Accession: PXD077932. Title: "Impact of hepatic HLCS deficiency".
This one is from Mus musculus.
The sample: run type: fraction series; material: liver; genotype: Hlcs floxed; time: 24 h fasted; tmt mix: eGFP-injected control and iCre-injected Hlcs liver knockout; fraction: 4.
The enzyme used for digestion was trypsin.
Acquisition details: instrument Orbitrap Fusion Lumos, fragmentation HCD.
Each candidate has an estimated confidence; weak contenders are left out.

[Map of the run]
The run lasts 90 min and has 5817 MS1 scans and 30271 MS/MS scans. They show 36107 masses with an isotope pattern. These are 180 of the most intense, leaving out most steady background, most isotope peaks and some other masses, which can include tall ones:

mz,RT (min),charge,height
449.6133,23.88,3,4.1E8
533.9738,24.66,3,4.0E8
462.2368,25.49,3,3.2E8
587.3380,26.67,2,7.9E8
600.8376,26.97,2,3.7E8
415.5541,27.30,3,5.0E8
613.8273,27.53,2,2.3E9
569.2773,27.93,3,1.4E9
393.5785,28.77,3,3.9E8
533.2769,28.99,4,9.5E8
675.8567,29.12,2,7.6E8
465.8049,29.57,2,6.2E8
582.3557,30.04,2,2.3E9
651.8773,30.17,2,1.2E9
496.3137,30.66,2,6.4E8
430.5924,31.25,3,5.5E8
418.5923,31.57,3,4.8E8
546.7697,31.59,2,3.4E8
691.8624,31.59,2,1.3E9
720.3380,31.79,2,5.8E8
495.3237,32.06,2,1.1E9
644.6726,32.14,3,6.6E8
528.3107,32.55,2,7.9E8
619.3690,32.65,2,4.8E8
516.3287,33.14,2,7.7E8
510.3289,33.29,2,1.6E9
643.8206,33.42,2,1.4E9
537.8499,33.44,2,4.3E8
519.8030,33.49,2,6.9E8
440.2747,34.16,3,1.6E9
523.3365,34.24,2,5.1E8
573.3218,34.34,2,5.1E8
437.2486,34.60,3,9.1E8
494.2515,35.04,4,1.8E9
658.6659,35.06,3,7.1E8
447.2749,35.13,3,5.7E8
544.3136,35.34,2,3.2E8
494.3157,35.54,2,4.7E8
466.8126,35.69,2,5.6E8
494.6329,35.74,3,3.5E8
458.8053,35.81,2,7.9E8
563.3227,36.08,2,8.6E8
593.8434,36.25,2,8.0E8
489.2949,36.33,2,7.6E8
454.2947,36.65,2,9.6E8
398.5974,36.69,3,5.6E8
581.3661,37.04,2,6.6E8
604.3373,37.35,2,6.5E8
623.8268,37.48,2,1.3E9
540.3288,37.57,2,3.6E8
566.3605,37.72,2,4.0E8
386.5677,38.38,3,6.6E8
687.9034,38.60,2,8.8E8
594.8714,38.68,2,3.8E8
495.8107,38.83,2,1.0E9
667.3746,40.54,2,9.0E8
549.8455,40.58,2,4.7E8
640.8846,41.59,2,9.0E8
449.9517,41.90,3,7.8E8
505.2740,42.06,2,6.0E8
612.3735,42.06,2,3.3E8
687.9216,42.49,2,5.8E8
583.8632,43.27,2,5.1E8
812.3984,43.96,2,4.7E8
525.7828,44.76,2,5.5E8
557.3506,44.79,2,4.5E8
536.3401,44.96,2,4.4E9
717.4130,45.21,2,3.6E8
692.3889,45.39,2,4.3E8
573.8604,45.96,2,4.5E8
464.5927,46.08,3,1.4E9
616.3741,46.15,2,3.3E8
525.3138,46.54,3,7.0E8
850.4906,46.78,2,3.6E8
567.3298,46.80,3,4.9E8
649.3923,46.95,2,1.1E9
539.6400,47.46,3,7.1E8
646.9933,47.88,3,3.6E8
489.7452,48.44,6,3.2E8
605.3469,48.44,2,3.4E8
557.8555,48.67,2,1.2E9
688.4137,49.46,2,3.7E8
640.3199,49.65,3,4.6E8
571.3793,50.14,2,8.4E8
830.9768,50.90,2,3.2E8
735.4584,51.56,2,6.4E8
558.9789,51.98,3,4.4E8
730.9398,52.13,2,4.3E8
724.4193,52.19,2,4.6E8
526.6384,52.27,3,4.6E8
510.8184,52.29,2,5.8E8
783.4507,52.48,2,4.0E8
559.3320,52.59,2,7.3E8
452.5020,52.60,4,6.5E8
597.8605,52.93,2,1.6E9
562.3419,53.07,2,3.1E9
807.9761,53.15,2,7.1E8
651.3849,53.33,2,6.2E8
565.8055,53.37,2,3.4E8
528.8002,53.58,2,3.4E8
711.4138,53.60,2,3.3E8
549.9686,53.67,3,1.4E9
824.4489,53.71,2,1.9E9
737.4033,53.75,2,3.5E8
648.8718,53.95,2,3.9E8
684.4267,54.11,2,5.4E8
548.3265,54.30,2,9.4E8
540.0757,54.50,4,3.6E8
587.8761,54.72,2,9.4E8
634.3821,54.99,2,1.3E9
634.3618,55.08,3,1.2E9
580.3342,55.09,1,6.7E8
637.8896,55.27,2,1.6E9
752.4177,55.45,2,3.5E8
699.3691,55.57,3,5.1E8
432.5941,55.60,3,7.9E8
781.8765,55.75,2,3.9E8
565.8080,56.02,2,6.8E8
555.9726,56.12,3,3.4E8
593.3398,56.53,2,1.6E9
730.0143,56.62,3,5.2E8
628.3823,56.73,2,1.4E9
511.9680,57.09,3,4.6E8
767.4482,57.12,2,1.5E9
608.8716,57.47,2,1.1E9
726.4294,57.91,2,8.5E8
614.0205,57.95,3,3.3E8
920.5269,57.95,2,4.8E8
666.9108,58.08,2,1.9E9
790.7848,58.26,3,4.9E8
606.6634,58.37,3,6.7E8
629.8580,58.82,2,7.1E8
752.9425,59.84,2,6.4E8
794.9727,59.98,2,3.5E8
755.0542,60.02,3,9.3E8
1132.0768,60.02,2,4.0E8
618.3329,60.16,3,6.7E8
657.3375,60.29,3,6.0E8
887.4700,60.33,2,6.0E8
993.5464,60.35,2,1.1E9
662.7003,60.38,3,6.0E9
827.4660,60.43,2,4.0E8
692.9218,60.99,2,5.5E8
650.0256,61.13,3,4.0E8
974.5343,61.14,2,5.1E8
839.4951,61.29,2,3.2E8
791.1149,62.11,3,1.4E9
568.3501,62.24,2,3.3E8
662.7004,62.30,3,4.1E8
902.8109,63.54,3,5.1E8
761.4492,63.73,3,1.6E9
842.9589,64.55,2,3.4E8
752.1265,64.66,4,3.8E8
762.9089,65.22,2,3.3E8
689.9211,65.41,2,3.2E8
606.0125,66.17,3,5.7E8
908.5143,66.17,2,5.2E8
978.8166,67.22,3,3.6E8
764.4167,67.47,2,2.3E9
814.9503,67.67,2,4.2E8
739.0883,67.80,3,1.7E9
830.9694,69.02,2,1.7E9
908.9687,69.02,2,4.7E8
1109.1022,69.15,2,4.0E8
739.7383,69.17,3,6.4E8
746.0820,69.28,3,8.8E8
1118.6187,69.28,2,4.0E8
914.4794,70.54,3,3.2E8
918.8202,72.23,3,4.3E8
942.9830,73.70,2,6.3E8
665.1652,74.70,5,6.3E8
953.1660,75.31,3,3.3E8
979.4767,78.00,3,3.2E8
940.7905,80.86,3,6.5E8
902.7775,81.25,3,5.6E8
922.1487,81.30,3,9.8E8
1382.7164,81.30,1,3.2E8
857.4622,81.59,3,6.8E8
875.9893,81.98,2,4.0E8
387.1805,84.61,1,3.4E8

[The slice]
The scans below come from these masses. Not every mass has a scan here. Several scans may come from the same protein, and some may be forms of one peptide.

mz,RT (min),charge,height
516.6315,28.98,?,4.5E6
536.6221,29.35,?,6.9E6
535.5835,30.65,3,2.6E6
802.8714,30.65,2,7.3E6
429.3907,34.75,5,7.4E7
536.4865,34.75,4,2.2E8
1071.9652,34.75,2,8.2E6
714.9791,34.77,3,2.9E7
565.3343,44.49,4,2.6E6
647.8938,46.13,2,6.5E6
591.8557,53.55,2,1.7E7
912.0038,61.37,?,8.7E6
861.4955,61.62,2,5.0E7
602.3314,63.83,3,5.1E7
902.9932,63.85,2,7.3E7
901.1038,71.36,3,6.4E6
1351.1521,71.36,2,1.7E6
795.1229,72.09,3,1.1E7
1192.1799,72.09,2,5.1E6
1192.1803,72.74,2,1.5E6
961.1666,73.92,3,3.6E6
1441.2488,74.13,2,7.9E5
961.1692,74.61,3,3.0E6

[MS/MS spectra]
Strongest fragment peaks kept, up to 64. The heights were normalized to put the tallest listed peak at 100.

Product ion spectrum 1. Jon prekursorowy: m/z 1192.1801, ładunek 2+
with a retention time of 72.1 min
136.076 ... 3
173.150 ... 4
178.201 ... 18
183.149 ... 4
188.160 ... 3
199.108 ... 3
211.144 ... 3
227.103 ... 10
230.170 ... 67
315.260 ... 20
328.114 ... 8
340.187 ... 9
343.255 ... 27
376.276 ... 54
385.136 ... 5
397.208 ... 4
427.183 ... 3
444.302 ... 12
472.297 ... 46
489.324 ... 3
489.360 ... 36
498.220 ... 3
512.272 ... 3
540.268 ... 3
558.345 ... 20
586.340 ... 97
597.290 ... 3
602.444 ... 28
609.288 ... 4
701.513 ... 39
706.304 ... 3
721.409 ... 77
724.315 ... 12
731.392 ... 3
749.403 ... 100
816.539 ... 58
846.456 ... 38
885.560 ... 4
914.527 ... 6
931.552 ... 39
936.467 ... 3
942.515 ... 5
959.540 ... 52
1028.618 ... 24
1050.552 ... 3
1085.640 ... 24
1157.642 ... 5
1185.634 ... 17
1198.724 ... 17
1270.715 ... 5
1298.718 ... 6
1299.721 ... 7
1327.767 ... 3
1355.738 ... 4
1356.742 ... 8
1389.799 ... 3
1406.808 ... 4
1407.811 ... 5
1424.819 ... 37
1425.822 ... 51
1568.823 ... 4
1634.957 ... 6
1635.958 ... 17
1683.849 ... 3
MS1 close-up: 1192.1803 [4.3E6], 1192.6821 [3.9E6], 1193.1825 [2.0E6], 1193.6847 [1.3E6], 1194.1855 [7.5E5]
Suggested sequence: (+229.16)-LENYPIPELGPN(+0.98)DVLLK(+229.16)
Match confidence: 99%
From: Sorbitol dehydrogenase (Sord, Q64442)
Ions assigned: Y immonium at 136.076, PI-CO internal at 183.149, PE-CO internal at 199.108, PI internal at 211.144, PE internal at 227.103, intact tag at 230.170, a1 at 315.260, PN(+0.98)D internal at 328.114, IPE internal at 340.187, b1 at 343.255, y1 at 376.276, GPN(+0.98)D internal at 385.136, PELG internal at 397.208, PN(+0.98)DV internal at 427.183, a2 at 444.302, b2 at 472.297, y2 at 489.360, PN(+0.98)DVL internal at 540.268, a3 at 558.345, b3 at 586.340, y3 at 602.444, PELGPN(+0.98) internal at 609.288, y4 at 701.513, a4 at 721.409, b4-H2O at 731.392, b4 at 749.403, y5 at 816.539, b5 at 846.456, b6-NH3 at 942.515, b6 at 959.540, y7 at 1028.618, y8 at 1085.640, a8 at 1157.642, b8 at 1185.634, y9 at 1198.724, b9 at 1298.718, b9 M+1 at 1299.721, y10 at 1327.767, b10 at 1355.738, y11-H2O at 1406.808, y11-H2O M+1 at 1407.811, y11 at 1424.819, y11 M+1 at 1425.822, y13 at 1634.957

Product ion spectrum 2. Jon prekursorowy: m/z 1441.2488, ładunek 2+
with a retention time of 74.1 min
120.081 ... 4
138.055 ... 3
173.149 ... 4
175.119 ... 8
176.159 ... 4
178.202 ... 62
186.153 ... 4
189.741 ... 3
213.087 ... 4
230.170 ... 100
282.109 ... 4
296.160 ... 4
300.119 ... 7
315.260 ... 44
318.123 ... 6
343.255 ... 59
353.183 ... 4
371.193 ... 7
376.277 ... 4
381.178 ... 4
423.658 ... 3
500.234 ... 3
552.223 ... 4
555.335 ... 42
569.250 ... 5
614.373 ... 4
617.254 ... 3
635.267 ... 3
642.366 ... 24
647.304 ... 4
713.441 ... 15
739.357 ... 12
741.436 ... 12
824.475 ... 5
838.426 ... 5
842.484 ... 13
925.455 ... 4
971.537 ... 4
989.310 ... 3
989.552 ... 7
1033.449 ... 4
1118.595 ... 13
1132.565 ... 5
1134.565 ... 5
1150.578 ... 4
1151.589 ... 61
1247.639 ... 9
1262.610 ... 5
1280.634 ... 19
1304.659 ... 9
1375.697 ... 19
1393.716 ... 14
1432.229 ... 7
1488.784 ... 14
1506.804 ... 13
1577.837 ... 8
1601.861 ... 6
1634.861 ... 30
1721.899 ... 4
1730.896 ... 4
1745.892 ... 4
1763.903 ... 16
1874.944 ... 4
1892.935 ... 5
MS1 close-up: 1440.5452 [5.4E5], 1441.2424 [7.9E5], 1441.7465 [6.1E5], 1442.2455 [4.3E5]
Suggested sequence: (+229.16)-LPDSVTFEEGALIEP(+15.99)LSVGIYAC(+57.02)R
Match confidence: 75%
From: Sorbitol dehydrogenase (Sord, Q64442), if the peptide is right
Ions assigned: F immonium at 120.081, y1 at 175.119, PD internal at 213.087, intact tag at 230.170, PDS-H2O internal at 282.109, PDS internal at 300.119, a1 at 315.260, y2-NH3 at 318.123, b1 at 343.255, EGAL internal at 371.193, PDSVT internal at 500.234, y4-NH3 at 552.223, b3 at 555.335, y4 at 569.250, a4 at 614.373, b4 at 642.366, PDSVTF internal at 647.304, a5 at 713.441, y6 at 739.357, b5 at 741.436, b6-H2O at 824.475, y7 at 838.426, b6 at 842.484, y8 at 925.455, b7-H2O at 971.537, b7 at 989.552, b8 at 1118.595, y10-NH3 at 1134.565, y10 at 1151.589, b9 at 1247.639, y11 at 1280.634, b10 at 1304.659, b11 at 1375.697, y12 at 1393.716, b12 at 1488.784, y13 at 1506.804, y14 at 1577.837, b13 at 1601.861, y15 at 1634.861, b14 at 1730.896, y16-H2O at 1745.892, y16 at 1763.903, y17-H2O at 1874.944, y17 at 1892.935

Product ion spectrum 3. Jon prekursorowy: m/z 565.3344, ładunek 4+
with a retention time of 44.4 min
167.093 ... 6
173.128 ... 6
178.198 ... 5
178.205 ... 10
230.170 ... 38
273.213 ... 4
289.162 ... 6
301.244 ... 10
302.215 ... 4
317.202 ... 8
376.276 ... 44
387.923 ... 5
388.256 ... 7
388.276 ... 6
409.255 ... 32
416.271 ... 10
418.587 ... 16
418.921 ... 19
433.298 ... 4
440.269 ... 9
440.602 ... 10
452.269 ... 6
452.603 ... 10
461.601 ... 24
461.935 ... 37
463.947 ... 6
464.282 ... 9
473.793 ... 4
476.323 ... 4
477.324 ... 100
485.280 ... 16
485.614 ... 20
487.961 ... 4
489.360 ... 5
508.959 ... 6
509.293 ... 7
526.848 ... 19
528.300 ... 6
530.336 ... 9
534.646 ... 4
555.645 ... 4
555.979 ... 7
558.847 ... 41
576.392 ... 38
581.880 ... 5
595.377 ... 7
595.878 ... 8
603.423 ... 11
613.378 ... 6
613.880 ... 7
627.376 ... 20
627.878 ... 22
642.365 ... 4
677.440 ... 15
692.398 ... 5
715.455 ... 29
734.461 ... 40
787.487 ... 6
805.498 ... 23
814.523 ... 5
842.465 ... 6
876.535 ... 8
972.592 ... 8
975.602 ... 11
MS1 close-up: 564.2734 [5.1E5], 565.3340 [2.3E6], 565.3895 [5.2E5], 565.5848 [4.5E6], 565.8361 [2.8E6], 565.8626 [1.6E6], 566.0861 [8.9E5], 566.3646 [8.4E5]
Suggested sequence: (+229.16)-K(+229.16)P(+15.99)M(+15.99)VLGHEAAGTVTK(+229.16)
Match confidence: 75%
From: Sorbitol dehydrogenase (Sord, Q64442), if the peptide is right
Ions assigned: intact tag at 230.170, y1 at 376.276, b7³⁺ at 418.587, b7³⁺ M+1 at 418.921, b8³⁺ at 461.601, b8³⁺ M+1 at 461.935, b4²⁺ at 473.793, y2 at 477.324, b9³⁺ at 485.280, b9³⁺ M+1 at 485.614, b10³⁺ at 508.959, b10³⁺ M+1 at 509.293, b5²⁺ at 530.336, b6²⁺ at 558.847, y3 at 576.392, b7²⁺ at 627.376, b7²⁺ M+1 at 627.878, y4 at 677.440, y5 at 734.461, y6-H2O at 787.487, y6 at 805.498, y7 at 876.535

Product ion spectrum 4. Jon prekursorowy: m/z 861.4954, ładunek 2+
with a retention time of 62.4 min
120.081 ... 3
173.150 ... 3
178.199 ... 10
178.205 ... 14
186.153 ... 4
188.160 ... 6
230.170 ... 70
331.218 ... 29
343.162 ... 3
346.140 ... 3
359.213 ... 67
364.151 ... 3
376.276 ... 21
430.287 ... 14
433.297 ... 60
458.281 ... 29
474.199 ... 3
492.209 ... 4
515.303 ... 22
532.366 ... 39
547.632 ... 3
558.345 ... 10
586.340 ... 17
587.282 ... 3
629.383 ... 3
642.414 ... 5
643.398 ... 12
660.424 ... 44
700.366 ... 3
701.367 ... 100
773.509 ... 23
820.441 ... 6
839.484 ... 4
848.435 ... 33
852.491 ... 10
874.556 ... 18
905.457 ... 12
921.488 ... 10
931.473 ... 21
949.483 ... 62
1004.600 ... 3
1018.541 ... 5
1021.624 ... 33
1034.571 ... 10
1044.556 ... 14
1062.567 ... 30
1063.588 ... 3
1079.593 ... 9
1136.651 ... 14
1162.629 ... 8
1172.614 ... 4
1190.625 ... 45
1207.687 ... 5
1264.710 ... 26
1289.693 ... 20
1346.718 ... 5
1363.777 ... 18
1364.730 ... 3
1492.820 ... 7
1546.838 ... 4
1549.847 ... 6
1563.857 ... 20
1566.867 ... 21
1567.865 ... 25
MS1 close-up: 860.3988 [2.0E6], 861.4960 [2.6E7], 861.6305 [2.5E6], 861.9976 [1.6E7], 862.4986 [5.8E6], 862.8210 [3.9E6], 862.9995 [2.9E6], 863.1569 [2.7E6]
Suggested sequence: (+229.16)-EVGADFTIQVGK(+229.16)
Match confidence: 99%
From: Sorbitol dehydrogenase (Sord, Q64442)
Ions assigned: F immonium at 120.081, intact tag at 230.170, a1 at 331.218, VGAD internal at 343.162, DFT-H2O internal at 346.140, b1 at 359.213, DFT internal at 364.151, y1 at 376.276, a2 at 430.287, y2 at 433.297, b2 at 458.281, b3 at 515.303, y3 at 532.366, a4 at 558.345, b4 at 586.340, y4-H2O at 642.414, y4-NH3 at 643.398, y4 at 660.424, b5 at 701.367, y5 at 773.509, a6 at 820.441, b6 at 848.435, parent-H2O²⁺ at 852.491, y6 at 874.556, a7 at 921.488, b7-H2O at 931.473, b7 at 949.483, y7-NH3 at 1004.600, y7 at 1021.624, a8 at 1034.571, b8-H2O at 1044.556, b8 at 1062.567, y8 at 1136.651, a9 at 1162.629, b9-H2O at 1172.614, b9 at 1190.625, y9 at 1207.687, y10 at 1264.710, b10 at 1289.693, b11 at 1346.718, y11 at 1363.777

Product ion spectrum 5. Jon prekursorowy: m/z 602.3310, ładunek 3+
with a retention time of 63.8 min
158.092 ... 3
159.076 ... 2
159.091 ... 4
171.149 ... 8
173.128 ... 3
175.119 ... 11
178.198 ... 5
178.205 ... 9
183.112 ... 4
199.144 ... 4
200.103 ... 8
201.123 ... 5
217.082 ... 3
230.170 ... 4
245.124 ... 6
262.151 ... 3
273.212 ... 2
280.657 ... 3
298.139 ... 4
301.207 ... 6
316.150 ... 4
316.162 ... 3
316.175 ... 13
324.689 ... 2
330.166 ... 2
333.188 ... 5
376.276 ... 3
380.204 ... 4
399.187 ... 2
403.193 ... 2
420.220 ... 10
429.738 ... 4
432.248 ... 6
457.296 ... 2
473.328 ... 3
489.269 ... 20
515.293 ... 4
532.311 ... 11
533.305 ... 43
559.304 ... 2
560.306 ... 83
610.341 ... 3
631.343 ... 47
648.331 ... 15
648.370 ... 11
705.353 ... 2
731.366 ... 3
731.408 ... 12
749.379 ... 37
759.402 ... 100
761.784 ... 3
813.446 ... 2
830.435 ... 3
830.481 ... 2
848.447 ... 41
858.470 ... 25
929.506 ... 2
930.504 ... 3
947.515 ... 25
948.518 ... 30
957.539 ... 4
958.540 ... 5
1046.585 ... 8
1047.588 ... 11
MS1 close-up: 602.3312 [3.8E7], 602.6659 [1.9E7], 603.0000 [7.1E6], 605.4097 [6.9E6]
Suggested sequence: (+229.16)-AMGAAQVVVTDLSASR
Match confidence: 99%
From: Sorbitol dehydrogenase (Sord, Q64442)
Ions assigned: y1-NH3 at 158.092, SA internal at 159.076, VV-CO internal at 171.149, VT-CO internal at 173.128, y1 at 175.119, VT-H2O internal at 183.112, VV internal at 199.144, AQ internal at 200.103, VT internal at 201.123, TD internal at 217.082, intact tag at 230.170, y2-NH3 at 245.124, y2 at 262.151, a1 at 273.212, VTD-H2O internal at 298.139, b1 at 301.207, VTD internal at 316.150, y3-NH3 at 316.162, TDL internal at 330.166, y3 at 333.188, y4-NH3 at 403.193, y4 at 420.220, b2 at 432.248, b3 at 489.269, y5-H2O at 515.293, a4 at 532.311, y5 at 533.305, b4 at 560.306, b5 at 631.343, y6 at 648.331, y7-H2O at 731.366, a6 at 731.408, y7 at 749.379, b6 at 759.402, y8-H2O at 830.435, a7 at 830.481, y8 at 848.447, b7 at 858.470, y9-H2O at 929.506, y9 at 947.515, y9 M+1 at 948.518, b8 at 957.539, y10 at 1046.585

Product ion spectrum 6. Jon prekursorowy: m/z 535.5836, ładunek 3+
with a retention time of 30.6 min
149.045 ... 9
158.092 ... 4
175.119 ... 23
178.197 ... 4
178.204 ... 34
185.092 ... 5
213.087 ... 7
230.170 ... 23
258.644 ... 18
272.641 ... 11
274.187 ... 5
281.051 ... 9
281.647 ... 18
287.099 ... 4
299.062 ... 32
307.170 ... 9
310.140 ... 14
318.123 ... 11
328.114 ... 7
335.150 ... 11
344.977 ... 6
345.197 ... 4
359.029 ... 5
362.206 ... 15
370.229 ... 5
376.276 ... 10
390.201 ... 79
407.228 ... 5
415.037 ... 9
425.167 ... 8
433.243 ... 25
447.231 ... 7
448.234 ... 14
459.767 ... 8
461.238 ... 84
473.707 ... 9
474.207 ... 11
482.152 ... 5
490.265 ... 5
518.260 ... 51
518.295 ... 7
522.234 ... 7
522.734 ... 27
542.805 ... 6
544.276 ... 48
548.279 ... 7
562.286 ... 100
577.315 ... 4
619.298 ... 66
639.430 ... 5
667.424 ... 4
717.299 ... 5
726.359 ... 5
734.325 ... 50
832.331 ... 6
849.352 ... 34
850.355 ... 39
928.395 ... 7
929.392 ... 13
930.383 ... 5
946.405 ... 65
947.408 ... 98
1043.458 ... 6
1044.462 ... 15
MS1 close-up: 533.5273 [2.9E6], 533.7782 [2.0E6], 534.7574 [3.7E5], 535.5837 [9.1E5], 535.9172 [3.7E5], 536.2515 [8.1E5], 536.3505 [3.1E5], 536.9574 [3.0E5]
Suggested sequence: (+229.16)-C(+57.02)ATPPDDGNLC(+57.02)R
Match confidence: 99%
From: Sorbitol dehydrogenase (Sord, Q64442)
Ions assigned: y1-NH3 at 158.092, y1 at 175.119, PD-CO internal at 185.092, PD internal at 213.087, intact tag at 230.170, DGN internal at 287.099, PPD internal at 310.140, y2-NH3 at 318.123, PDD internal at 328.114, y2 at 335.150, a1 at 362.206, b1 at 390.201, PPDD internal at 425.167, a2 at 433.243, y3 at 448.234, b2 at 461.238, y8²⁺ at 473.707, y9²⁺ at 522.234, b3-H2O at 544.276, b3 at 562.286, y5 at 619.298, y6-NH3 at 717.299, y6 at 734.325, y7-NH3 at 832.331, y7 at 849.352, y8-H2O at 928.395, y8 at 946.405, b8 at 1043.458

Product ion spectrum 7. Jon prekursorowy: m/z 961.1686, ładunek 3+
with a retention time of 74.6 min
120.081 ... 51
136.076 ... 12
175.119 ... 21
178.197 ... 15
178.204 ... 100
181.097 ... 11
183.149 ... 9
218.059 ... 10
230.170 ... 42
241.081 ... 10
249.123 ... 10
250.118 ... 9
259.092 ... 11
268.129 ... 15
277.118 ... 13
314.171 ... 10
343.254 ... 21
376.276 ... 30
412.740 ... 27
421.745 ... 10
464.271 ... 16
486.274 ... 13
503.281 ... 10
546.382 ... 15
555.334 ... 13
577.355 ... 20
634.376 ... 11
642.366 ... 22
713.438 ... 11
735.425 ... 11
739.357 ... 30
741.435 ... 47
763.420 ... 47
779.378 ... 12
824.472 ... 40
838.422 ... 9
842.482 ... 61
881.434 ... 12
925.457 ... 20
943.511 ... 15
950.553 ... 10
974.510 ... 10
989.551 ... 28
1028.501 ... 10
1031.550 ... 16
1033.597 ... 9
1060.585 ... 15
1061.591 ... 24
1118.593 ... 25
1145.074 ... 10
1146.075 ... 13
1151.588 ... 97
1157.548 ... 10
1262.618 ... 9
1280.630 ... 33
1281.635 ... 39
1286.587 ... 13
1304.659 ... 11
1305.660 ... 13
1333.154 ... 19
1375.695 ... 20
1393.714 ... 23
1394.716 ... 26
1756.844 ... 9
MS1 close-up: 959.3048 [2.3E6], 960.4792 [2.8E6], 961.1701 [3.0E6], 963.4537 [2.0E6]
Suggested sequence: (+229.16)-LPDSVTFEEGALIEP(+15.99)LSVGIYAC(+57.02)R
Match confidence: 75%
From: Sorbitol dehydrogenase (Sord, Q64442), if the peptide is right
Ions assigned: F immonium at 120.081, Y immonium at 136.076, y1 at 175.119, intact tag at 230.170, EE-H2O internal at 241.081, TF internal at 249.123, EE internal at 259.092, FE internal at 277.118, P(+15.99)LS internal at 314.171, b1 at 343.254, b3 at 555.334, b4 at 642.366, a5 at 713.438, y6 at 739.357, b5 at 741.435, b6-H2O at 824.472, y7 at 838.422, b6 at 842.482, y8 at 925.457, b7 at 989.551, b8 at 1118.593, y10 at 1151.588, y11-H2O at 1262.618, y11 at 1280.630, y11 M+1 at 1281.635, b10 at 1304.659, b10 M+1 at 1305.660, b11 at 1375.695, y12 at 1393.714, y12 M+1 at 1394.716

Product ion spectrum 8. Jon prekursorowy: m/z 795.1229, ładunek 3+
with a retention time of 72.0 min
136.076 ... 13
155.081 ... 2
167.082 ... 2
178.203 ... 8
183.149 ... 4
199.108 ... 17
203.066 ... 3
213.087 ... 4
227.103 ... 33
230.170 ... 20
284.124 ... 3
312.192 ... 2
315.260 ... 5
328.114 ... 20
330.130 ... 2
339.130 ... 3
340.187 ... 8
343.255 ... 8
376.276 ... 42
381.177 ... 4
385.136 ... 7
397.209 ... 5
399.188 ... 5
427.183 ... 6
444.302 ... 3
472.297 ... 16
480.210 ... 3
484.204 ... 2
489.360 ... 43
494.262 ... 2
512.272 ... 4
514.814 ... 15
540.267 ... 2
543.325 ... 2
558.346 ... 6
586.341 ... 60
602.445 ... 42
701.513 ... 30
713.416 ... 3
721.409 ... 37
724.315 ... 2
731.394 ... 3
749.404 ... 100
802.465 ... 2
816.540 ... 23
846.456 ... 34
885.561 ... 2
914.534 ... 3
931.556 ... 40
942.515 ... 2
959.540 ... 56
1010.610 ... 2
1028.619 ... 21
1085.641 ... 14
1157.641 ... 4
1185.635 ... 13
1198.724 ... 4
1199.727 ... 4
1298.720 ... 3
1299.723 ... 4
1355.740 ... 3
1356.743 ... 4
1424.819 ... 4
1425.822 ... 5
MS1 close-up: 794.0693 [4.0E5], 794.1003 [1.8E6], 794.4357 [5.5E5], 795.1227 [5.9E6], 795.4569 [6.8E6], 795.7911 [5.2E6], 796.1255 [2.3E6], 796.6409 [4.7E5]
The same neutral mass as scan 1, in a different charge state and at about the same time. The peaks in common include that scan's y2, y3, y4, y5, y7, y8, y9 and y11.
Suggested sequence: (+229.16)-LENYPIPELGPN(+0.98)DVLLK(+229.16)
Match confidence: 99%
From: Sorbitol dehydrogenase (Sord, Q64442)
Ions assigned: Y immonium at 136.076, GP internal at 155.081, PE-CO internal at 199.108, PN(+0.98) internal at 213.087, PE internal at 227.103, intact tag at 230.170, a1 at 315.260, PN(+0.98)D internal at 328.114, N(+0.98)DV internal at 330.130, IPE internal at 340.187, b1 at 343.255, y1 at 376.276, GPN(+0.98)D internal at 385.136, PELG internal at 397.209, PN(+0.98)DV internal at 427.183, a2 at 444.302, b2 at 472.297, y2 at 489.360, PELGP internal at 494.262, y7²⁺ at 514.814, PN(+0.98)DVL internal at 540.267, y8²⁺ at 543.325, a3 at 558.346, b3 at 586.341, y3 at 602.445, y4 at 701.513, a4 at 721.409, b4-H2O at 731.394, b4 at 749.404, y5 at 816.540, b5 at 846.456, y6-NH3 at 914.534, b6-NH3 at 942.515, b6 at 959.540, y7-H2O at 1010.610, y7 at 1028.619, y8 at 1085.641, a8 at 1157.641, b8 at 1185.635, y9 at 1198.724, y9 M+1 at 1199.727, b9 at 1298.720, b9 M+1 at 1299.723, b10 at 1355.740, b10 M+1 at 1356.743, y11 at 1424.819, y11 M+1 at 1425.822

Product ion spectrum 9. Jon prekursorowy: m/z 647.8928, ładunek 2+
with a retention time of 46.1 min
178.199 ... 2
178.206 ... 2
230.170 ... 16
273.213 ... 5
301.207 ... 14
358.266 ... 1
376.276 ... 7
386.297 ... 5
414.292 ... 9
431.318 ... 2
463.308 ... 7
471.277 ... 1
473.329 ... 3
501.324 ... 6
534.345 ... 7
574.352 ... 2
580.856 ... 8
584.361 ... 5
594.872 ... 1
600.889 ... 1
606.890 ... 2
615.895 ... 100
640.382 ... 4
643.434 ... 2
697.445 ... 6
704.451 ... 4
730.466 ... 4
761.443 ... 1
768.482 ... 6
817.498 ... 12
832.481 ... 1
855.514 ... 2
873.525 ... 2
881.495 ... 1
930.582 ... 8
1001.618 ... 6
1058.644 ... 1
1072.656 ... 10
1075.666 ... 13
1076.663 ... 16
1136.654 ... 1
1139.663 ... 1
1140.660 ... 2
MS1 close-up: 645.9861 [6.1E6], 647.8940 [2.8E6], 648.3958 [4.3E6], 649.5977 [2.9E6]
Suggested sequence: (+229.16)-AISM(+15.99)LASK(+229.16)
Match confidence: 99%
From: Sorbitol dehydrogenase (Sord, Q64442)
Ions assigned: intact tag at 230.170, a1 at 273.213, b1 at 301.207, y1-H2O at 358.266, y1 at 376.276, a2 at 386.297, b2 at 414.292, y2 at 463.308, a3 at 473.329, b3 at 501.324, y3 at 534.345, b4-CH4SO at 584.361, parent-CH4SO²⁺ at 615.895, b5-CH4SO at 697.445, y5-CH4SO at 730.466, b5 at 761.443, b6-CH4SO at 768.482, y6-CH4SO at 817.498, b6 at 832.481, b7-CH4SO at 855.514, y6 at 881.495, y7-CH4SO at 930.582

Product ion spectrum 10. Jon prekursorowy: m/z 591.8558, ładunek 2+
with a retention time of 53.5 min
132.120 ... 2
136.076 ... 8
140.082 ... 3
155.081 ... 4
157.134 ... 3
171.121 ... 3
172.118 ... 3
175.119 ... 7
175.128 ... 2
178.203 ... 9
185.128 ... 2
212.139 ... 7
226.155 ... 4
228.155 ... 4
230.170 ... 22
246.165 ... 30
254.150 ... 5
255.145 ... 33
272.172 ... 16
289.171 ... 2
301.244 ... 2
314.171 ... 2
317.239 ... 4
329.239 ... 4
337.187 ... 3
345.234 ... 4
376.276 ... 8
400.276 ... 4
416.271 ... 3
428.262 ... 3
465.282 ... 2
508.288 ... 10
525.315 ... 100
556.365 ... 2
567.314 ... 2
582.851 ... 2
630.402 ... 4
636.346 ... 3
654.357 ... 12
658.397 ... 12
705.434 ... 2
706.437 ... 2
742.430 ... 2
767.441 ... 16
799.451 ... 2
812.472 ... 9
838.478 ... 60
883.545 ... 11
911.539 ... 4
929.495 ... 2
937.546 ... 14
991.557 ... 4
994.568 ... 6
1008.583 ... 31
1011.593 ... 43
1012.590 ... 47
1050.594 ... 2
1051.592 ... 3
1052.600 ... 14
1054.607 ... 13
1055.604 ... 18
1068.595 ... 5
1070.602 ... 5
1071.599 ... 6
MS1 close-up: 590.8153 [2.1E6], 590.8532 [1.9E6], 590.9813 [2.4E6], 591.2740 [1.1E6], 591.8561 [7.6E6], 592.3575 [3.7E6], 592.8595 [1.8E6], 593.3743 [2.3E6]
Suggested sequence: no reliable match

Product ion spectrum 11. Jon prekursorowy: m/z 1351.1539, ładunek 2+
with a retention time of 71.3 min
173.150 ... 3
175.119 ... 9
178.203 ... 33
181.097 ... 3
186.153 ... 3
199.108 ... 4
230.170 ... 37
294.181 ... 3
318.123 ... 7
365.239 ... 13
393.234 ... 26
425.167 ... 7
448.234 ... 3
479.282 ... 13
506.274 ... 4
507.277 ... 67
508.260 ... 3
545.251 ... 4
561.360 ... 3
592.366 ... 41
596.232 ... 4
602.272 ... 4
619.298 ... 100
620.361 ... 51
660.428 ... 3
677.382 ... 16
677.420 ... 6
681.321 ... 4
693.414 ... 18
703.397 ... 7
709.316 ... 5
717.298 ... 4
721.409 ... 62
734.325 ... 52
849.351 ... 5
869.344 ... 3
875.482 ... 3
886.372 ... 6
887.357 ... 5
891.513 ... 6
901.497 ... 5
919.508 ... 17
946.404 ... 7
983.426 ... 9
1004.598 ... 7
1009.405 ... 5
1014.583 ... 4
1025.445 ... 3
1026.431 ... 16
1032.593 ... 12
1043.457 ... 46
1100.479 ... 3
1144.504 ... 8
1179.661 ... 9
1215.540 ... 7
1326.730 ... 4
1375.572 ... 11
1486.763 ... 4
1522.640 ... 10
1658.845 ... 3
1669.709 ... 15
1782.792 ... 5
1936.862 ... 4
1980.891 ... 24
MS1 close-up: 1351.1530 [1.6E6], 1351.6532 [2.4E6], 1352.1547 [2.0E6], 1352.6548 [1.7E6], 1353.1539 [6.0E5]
Relative to scan 6, the neutral mass is about 1096.56 Da heavier. Shared peaks include that scan's y1, y3, y5, y6, y7 and y8. Moved by the same mass: that scan's b1 to 1486.763 (b10 here), b3 to 1658.845 (b12 here).
Suggested sequence: (+229.16)-YNLTPTIFFC(+57.02)ATPPDDGNLC(+57.02)R
Match confidence: 99%
From: Sorbitol dehydrogenase (Sord, Q64442)
Ions assigned: y1 at 175.119, TP-H2O internal at 181.097, TP internal at 199.108, intact tag at 230.170, y2-NH3 at 318.123, a1 at 365.239, b1 at 393.234, PPDD internal at 425.167, y3 at 448.234, a2 at 479.282, b2 at 507.277, y4-NH3 at 545.251, a3 at 592.366, PPDDGN internal at 596.232, y5-NH3 at 602.272, y5 at 619.298, b3 at 620.361, a4 at 693.414, b4-H2O at 703.397, y6-NH3 at 717.298, b4 at 721.409, y6 at 734.325, y7 at 849.351, a6 at 891.513, b6-H2O at 901.497, b6 at 919.508, y8 at 946.404, a7 at 1004.598, b7-H2O at 1014.583, y9-H2O at 1025.445, y9-NH3 at 1026.431, b7 at 1032.593, y9 at 1043.457, y10 at 1144.504, b8 at 1179.661, y11 at 1215.540, b9 at 1326.730, y12 at 1375.572, b10 at 1486.763, y13 at 1522.640, b12 at 1658.845, y14 at 1669.709, y15 at 1782.792, y17 at 1980.891

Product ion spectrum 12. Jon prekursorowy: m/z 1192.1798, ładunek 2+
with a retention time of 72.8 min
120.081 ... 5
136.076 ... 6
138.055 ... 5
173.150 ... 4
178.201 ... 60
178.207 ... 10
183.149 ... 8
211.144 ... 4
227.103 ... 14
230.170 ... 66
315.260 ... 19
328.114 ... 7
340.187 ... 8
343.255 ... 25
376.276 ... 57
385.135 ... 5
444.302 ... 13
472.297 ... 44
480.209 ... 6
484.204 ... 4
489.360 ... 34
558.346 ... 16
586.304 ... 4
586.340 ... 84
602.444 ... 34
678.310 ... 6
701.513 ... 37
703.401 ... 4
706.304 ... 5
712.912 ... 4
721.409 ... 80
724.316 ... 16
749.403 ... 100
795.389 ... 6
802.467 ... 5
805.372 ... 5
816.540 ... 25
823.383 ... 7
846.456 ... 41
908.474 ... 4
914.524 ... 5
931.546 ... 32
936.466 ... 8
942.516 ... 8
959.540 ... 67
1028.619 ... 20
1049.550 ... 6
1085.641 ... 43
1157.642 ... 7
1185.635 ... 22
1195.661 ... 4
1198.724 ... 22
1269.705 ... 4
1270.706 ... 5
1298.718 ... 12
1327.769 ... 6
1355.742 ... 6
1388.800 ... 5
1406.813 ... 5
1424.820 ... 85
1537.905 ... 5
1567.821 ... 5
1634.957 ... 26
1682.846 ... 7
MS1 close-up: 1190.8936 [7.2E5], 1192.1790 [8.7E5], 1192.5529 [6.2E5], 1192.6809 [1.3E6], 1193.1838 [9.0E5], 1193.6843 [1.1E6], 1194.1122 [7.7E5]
Same precursor as scan 1. The peaks in common include that scan's y4, y5, y7, y8, y9, y10, y11 and y13.
Suggested sequence: (+229.16)-LENYPIPELGPN(+0.98)DVLLK(+229.16)
Match confidence: 98%
From: Sorbitol dehydrogenase (Sord, Q64442)
Ions assigned: Y immonium at 136.076, PI-CO internal at 183.149, PI internal at 211.144, PE internal at 227.103, intact tag at 230.170, a1 at 315.260, PN(+0.98)D internal at 328.114, IPE internal at 340.187, b1 at 343.255, y1 at 376.276, GPN(+0.98)D internal at 385.135, a2 at 444.302, b2 at 472.297, y2 at 489.360, a3 at 558.346, b3 at 586.340, y3 at 602.444, y4 at 701.513, y11²⁺ at 712.912, a4 at 721.409, b4 at 749.403, y5 at 816.540, b5 at 846.456, a6 at 931.546, b6-NH3 at 942.516, b6 at 959.540, y7 at 1028.619, y8 at 1085.641, a8 at 1157.642, b8 at 1185.635, y9 at 1198.724, b9 at 1298.718, y10 at 1327.769, b10 at 1355.742, y11-H2O at 1406.813, y11 at 1424.820, y12 at 1537.905, b12 at 1567.821, y13 at 1634.957, b13 at 1682.846

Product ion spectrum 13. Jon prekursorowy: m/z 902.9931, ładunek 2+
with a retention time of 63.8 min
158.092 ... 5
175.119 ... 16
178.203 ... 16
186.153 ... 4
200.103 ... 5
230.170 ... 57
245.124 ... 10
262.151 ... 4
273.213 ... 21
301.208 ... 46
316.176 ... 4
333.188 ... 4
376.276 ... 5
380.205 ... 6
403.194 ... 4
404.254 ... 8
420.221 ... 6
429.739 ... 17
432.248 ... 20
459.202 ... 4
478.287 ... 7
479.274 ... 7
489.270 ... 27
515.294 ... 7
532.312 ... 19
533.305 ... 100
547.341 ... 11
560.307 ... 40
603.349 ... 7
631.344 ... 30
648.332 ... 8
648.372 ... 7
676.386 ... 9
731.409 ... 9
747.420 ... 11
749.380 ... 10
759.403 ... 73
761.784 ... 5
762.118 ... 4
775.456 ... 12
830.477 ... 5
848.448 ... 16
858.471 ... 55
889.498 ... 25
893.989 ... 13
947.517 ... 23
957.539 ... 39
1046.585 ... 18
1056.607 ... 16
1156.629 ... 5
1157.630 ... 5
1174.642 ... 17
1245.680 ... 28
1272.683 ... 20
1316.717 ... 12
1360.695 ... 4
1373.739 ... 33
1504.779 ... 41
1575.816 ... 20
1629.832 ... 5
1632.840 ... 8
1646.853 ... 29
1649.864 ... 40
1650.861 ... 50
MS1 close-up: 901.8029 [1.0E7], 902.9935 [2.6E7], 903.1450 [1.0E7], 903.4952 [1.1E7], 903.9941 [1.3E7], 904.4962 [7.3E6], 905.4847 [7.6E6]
Same neutral mass as scan 5, at another charge and at about the same time. The peaks in common include that scan's y3, y4, y5, y6, y7, y8, y9 and y10.
Suggested sequence: (+229.16)-AMGAAQVVVTDLSASR
Match confidence: 99%
From: Sorbitol dehydrogenase (Sord, Q64442)
Ions assigned: y1-NH3 at 158.092, y1 at 175.119, AQ internal at 200.103, intact tag at 230.170, y2-NH3 at 245.124, y2 at 262.151, a1 at 273.213, b1 at 301.208, y3 at 333.188, y4-NH3 at 403.194, a2 at 404.254, y4 at 420.221, b2 at 432.248, b3 at 489.270, y5-H2O at 515.294, a4 at 532.312, y5 at 533.305, b4 at 560.307, a5 at 603.349, b5 at 631.344, y6 at 648.332, a6 at 731.409, y7 at 749.380, b6 at 759.403, a7 at 830.477, y8 at 848.448, b7 at 858.471, parent-H2O²⁺ at 893.989, y9 at 947.517, b8 at 957.539, y10 at 1046.585, b9 at 1056.607, y11-H2O at 1156.629, y11-H2O M+1 at 1157.630, y11 at 1174.642, y12 at 1245.680, b11 at 1272.683, y13 at 1316.717, y14 at 1373.739, y15 at 1504.779
Probably co-isolated: (+229.16)-TFPTVNPSTGEVIC(+57.02)QVAEGNK(+229.16) [z=3] - y1 at 376.276, b2 at 478.287, y3 at 547.341, b4 at 676.386, y5 at 747.420, b5 at 775.456, b6 at 889.498, b11 at 1360.695

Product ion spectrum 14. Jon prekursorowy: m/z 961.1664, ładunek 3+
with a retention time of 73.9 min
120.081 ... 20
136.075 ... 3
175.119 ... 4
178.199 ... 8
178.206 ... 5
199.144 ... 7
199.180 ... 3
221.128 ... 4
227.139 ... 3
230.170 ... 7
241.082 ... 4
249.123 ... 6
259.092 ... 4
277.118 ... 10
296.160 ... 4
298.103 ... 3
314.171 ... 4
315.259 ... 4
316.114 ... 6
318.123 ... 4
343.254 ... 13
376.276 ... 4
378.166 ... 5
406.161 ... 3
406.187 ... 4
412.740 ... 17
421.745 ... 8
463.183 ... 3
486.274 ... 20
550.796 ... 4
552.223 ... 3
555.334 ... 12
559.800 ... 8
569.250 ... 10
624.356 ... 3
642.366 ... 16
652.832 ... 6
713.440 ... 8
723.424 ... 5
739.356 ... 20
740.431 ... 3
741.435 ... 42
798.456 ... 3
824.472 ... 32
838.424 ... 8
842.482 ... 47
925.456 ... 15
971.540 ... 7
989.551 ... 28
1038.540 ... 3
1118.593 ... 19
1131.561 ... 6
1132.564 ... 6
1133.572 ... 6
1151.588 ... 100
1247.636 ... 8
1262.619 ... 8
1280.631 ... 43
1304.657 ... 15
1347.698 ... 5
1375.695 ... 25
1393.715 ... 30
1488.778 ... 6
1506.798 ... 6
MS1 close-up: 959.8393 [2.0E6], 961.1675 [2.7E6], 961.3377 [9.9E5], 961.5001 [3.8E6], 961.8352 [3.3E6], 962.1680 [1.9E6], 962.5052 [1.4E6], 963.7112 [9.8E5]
Suggested sequence: (+229.16)-LPDSVTFEEGALIEP(+15.99)LSVGIYAC(+57.02)R
Match confidence: 90%
From: Sorbitol dehydrogenase (Sord, Q64442)
Ions assigned: F immonium at 120.081, Y immonium at 136.075, y1 at 175.119, P(+15.99)L-CO internal at 199.144, TF-CO internal at 221.128, P(+15.99)L internal at 227.139, intact tag at 230.170, EE-H2O internal at 241.082, TF internal at 249.123, EE internal at 259.092, FE internal at 277.118, P(+15.99)LS-H2O internal at 296.160, EEG-H2O internal at 298.103, P(+15.99)LS internal at 314.171, a1 at 315.259, EEG internal at 316.114, y2-NH3 at 318.123, b1 at 343.254, TFE internal at 378.166, FEE internal at 406.161, y3 at 406.187, FEEG internal at 463.183, y4-NH3 at 552.223, b3 at 555.334, y4 at 569.250, b4-H2O at 624.356, b4 at 642.366, a5 at 713.440, b5-H2O at 723.424, y6 at 739.356, b5 at 741.435, b6-H2O at 824.472, y7 at 838.424, b6 at 842.482, y8 at 925.456, b7-H2O at 971.540, b7 at 989.551, y9 at 1038.540, b8 at 1118.593, y10-H2O at 1133.572, y10 at 1151.588, b9 at 1247.636, y11-H2O at 1262.619, y11 at 1280.631, b10 at 1304.657, a11 at 1347.698, b11 at 1375.695, y12 at 1393.715, b12 at 1488.778, y13 at 1506.798

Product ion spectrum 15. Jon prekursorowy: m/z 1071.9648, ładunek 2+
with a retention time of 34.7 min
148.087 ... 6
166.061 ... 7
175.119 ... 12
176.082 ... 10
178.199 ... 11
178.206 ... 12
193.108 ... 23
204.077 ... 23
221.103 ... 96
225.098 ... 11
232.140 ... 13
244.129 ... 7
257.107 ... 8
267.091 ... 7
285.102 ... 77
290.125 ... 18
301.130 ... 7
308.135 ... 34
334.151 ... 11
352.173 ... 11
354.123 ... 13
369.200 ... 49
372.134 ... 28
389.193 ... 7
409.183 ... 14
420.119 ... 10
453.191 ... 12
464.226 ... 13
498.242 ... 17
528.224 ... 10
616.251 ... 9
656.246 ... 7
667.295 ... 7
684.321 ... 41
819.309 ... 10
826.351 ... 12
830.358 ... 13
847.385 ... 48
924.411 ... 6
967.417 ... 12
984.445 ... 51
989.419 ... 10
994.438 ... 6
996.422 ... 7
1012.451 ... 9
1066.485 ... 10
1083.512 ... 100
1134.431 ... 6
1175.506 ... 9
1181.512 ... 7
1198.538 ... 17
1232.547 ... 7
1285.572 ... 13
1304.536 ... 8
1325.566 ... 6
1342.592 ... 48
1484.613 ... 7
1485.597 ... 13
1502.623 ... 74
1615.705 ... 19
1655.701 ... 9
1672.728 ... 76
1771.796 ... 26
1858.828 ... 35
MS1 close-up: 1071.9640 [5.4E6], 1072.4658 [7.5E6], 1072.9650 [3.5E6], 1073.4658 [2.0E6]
Suggested sequence: M(+15.99)HSVGIC(+57.02)GSDVHYWEHGR
Match confidence: 98%
From: Sorbitol dehydrogenase (Sord, Q64442)
Ions assigned: y1 at 175.119, b2-CH4SO at 221.103, HS internal at 225.098, y2 at 232.140, SVG internal at 244.129, a2 at 257.107, b2-H2O at 267.091, b2 at 285.102, HY internal at 301.130, b3-CH4SO at 308.135, y3-NH3 at 352.173, b3-H2O at 354.123, y3 at 369.200, b3 at 372.134, C(+57.02)GSD internal at 420.119, b4-H2O at 453.191, b5-CH4SO at 464.226, y4 at 498.242, b5 at 528.224, HYWE internal at 616.251, y5-NH3 at 667.295, y5 at 684.321, y6-NH3 at 830.358, y6 at 847.385, y7-NH3 at 967.417, y7 at 984.445, b10-CH4SO at 996.422, y8-NH3 at 1066.485, y8 at 1083.512, y9-NH3 at 1181.512, y9 at 1198.538, b12-CH4SO at 1232.547, y10 at 1285.572, y11-NH3 at 1325.566, y11 at 1342.592, y12-H2O at 1484.613, y12-NH3 at 1485.597, y12 at 1502.623, y13 at 1615.705, y14-NH3 at 1655.701, y14 at 1672.728, y15 at 1771.796, y16 at 1858.828

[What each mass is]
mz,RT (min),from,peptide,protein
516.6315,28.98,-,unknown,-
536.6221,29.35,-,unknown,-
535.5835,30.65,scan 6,(+229.16)-C(+57.02)ATPPDDGNLC(+57.02)R,Sord
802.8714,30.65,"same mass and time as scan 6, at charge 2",(+229.16)-C(+57.02)ATPPDDGNLC(+57.02)R,Sord
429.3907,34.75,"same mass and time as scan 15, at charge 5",M(+15.99)HSVGIC(+57.02)GSDVHYWEHGR,Sord
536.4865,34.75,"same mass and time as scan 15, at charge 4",M(+15.99)HSVGIC(+57.02)GSDVHYWEHGR,Sord
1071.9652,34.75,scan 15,M(+15.99)HSVGIC(+57.02)GSDVHYWEHGR,Sord
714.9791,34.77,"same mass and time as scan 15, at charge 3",M(+15.99)HSVGIC(+57.02)GSDVHYWEHGR,Sord
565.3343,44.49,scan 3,(+229.16)-K(+229.16)P(+15.99)M(+15.99)VLGHEAAGTVTK(+229.16) (uncertain),"Sord, if the peptide is right"
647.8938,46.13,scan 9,(+229.16)-AISM(+15.99)LASK(+229.16),Sord
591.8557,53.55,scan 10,unknown,-
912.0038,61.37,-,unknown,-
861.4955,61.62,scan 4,(+229.16)-EVGADFTIQVGK(+229.16),Sord
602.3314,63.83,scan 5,(+229.16)-AMGAAQVVVTDLSASR,Sord
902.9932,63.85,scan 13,(+229.16)-AMGAAQVVVTDLSASR,Sord
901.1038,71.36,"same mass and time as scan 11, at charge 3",(+229.16)-YNLTPTIFFC(+57.02)ATPPDDGNLC(+57.02)R,Sord
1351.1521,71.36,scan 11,(+229.16)-YNLTPTIFFC(+57.02)ATPPDDGNLC(+57.02)R,Sord
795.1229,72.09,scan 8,(+229.16)-LENYPIPELGPN(+0.98)DVLLK(+229.16),Sord
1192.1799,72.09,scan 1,(+229.16)-LENYPIPELGPN(+0.98)DVLLK(+229.16),Sord
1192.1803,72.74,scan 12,(+229.16)-LENYPIPELGPN(+0.98)DVLLK(+229.16),Sord
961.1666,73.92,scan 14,(+229.16)-LPDSVTFEEGALIEP(+15.99)LSVGIYAC(+57.02)R,Sord
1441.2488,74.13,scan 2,(+229.16)-LPDSVTFEEGALIEP(+15.99)LSVGIYAC(+57.02)R (uncertain),"Sord, if the peptide is right"
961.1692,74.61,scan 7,(+229.16)-LPDSVTFEEGALIEP(+15.99)LSVGIYAC(+57.02)R (uncertain),"Sord, if the peptide is right"

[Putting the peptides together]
- Scans 1, 4, 5, 6, 8, 9, 11, 12, 13, 14 and 15: 8 peptides of Sorbitol dehydrogenase (Sord, Q64442). These scans cover residues 22-56, 111-131, 143-166, 194-209, 215-226 and 307-314 of its 357 residues. Scans 2, 3 and 7 may belong here too.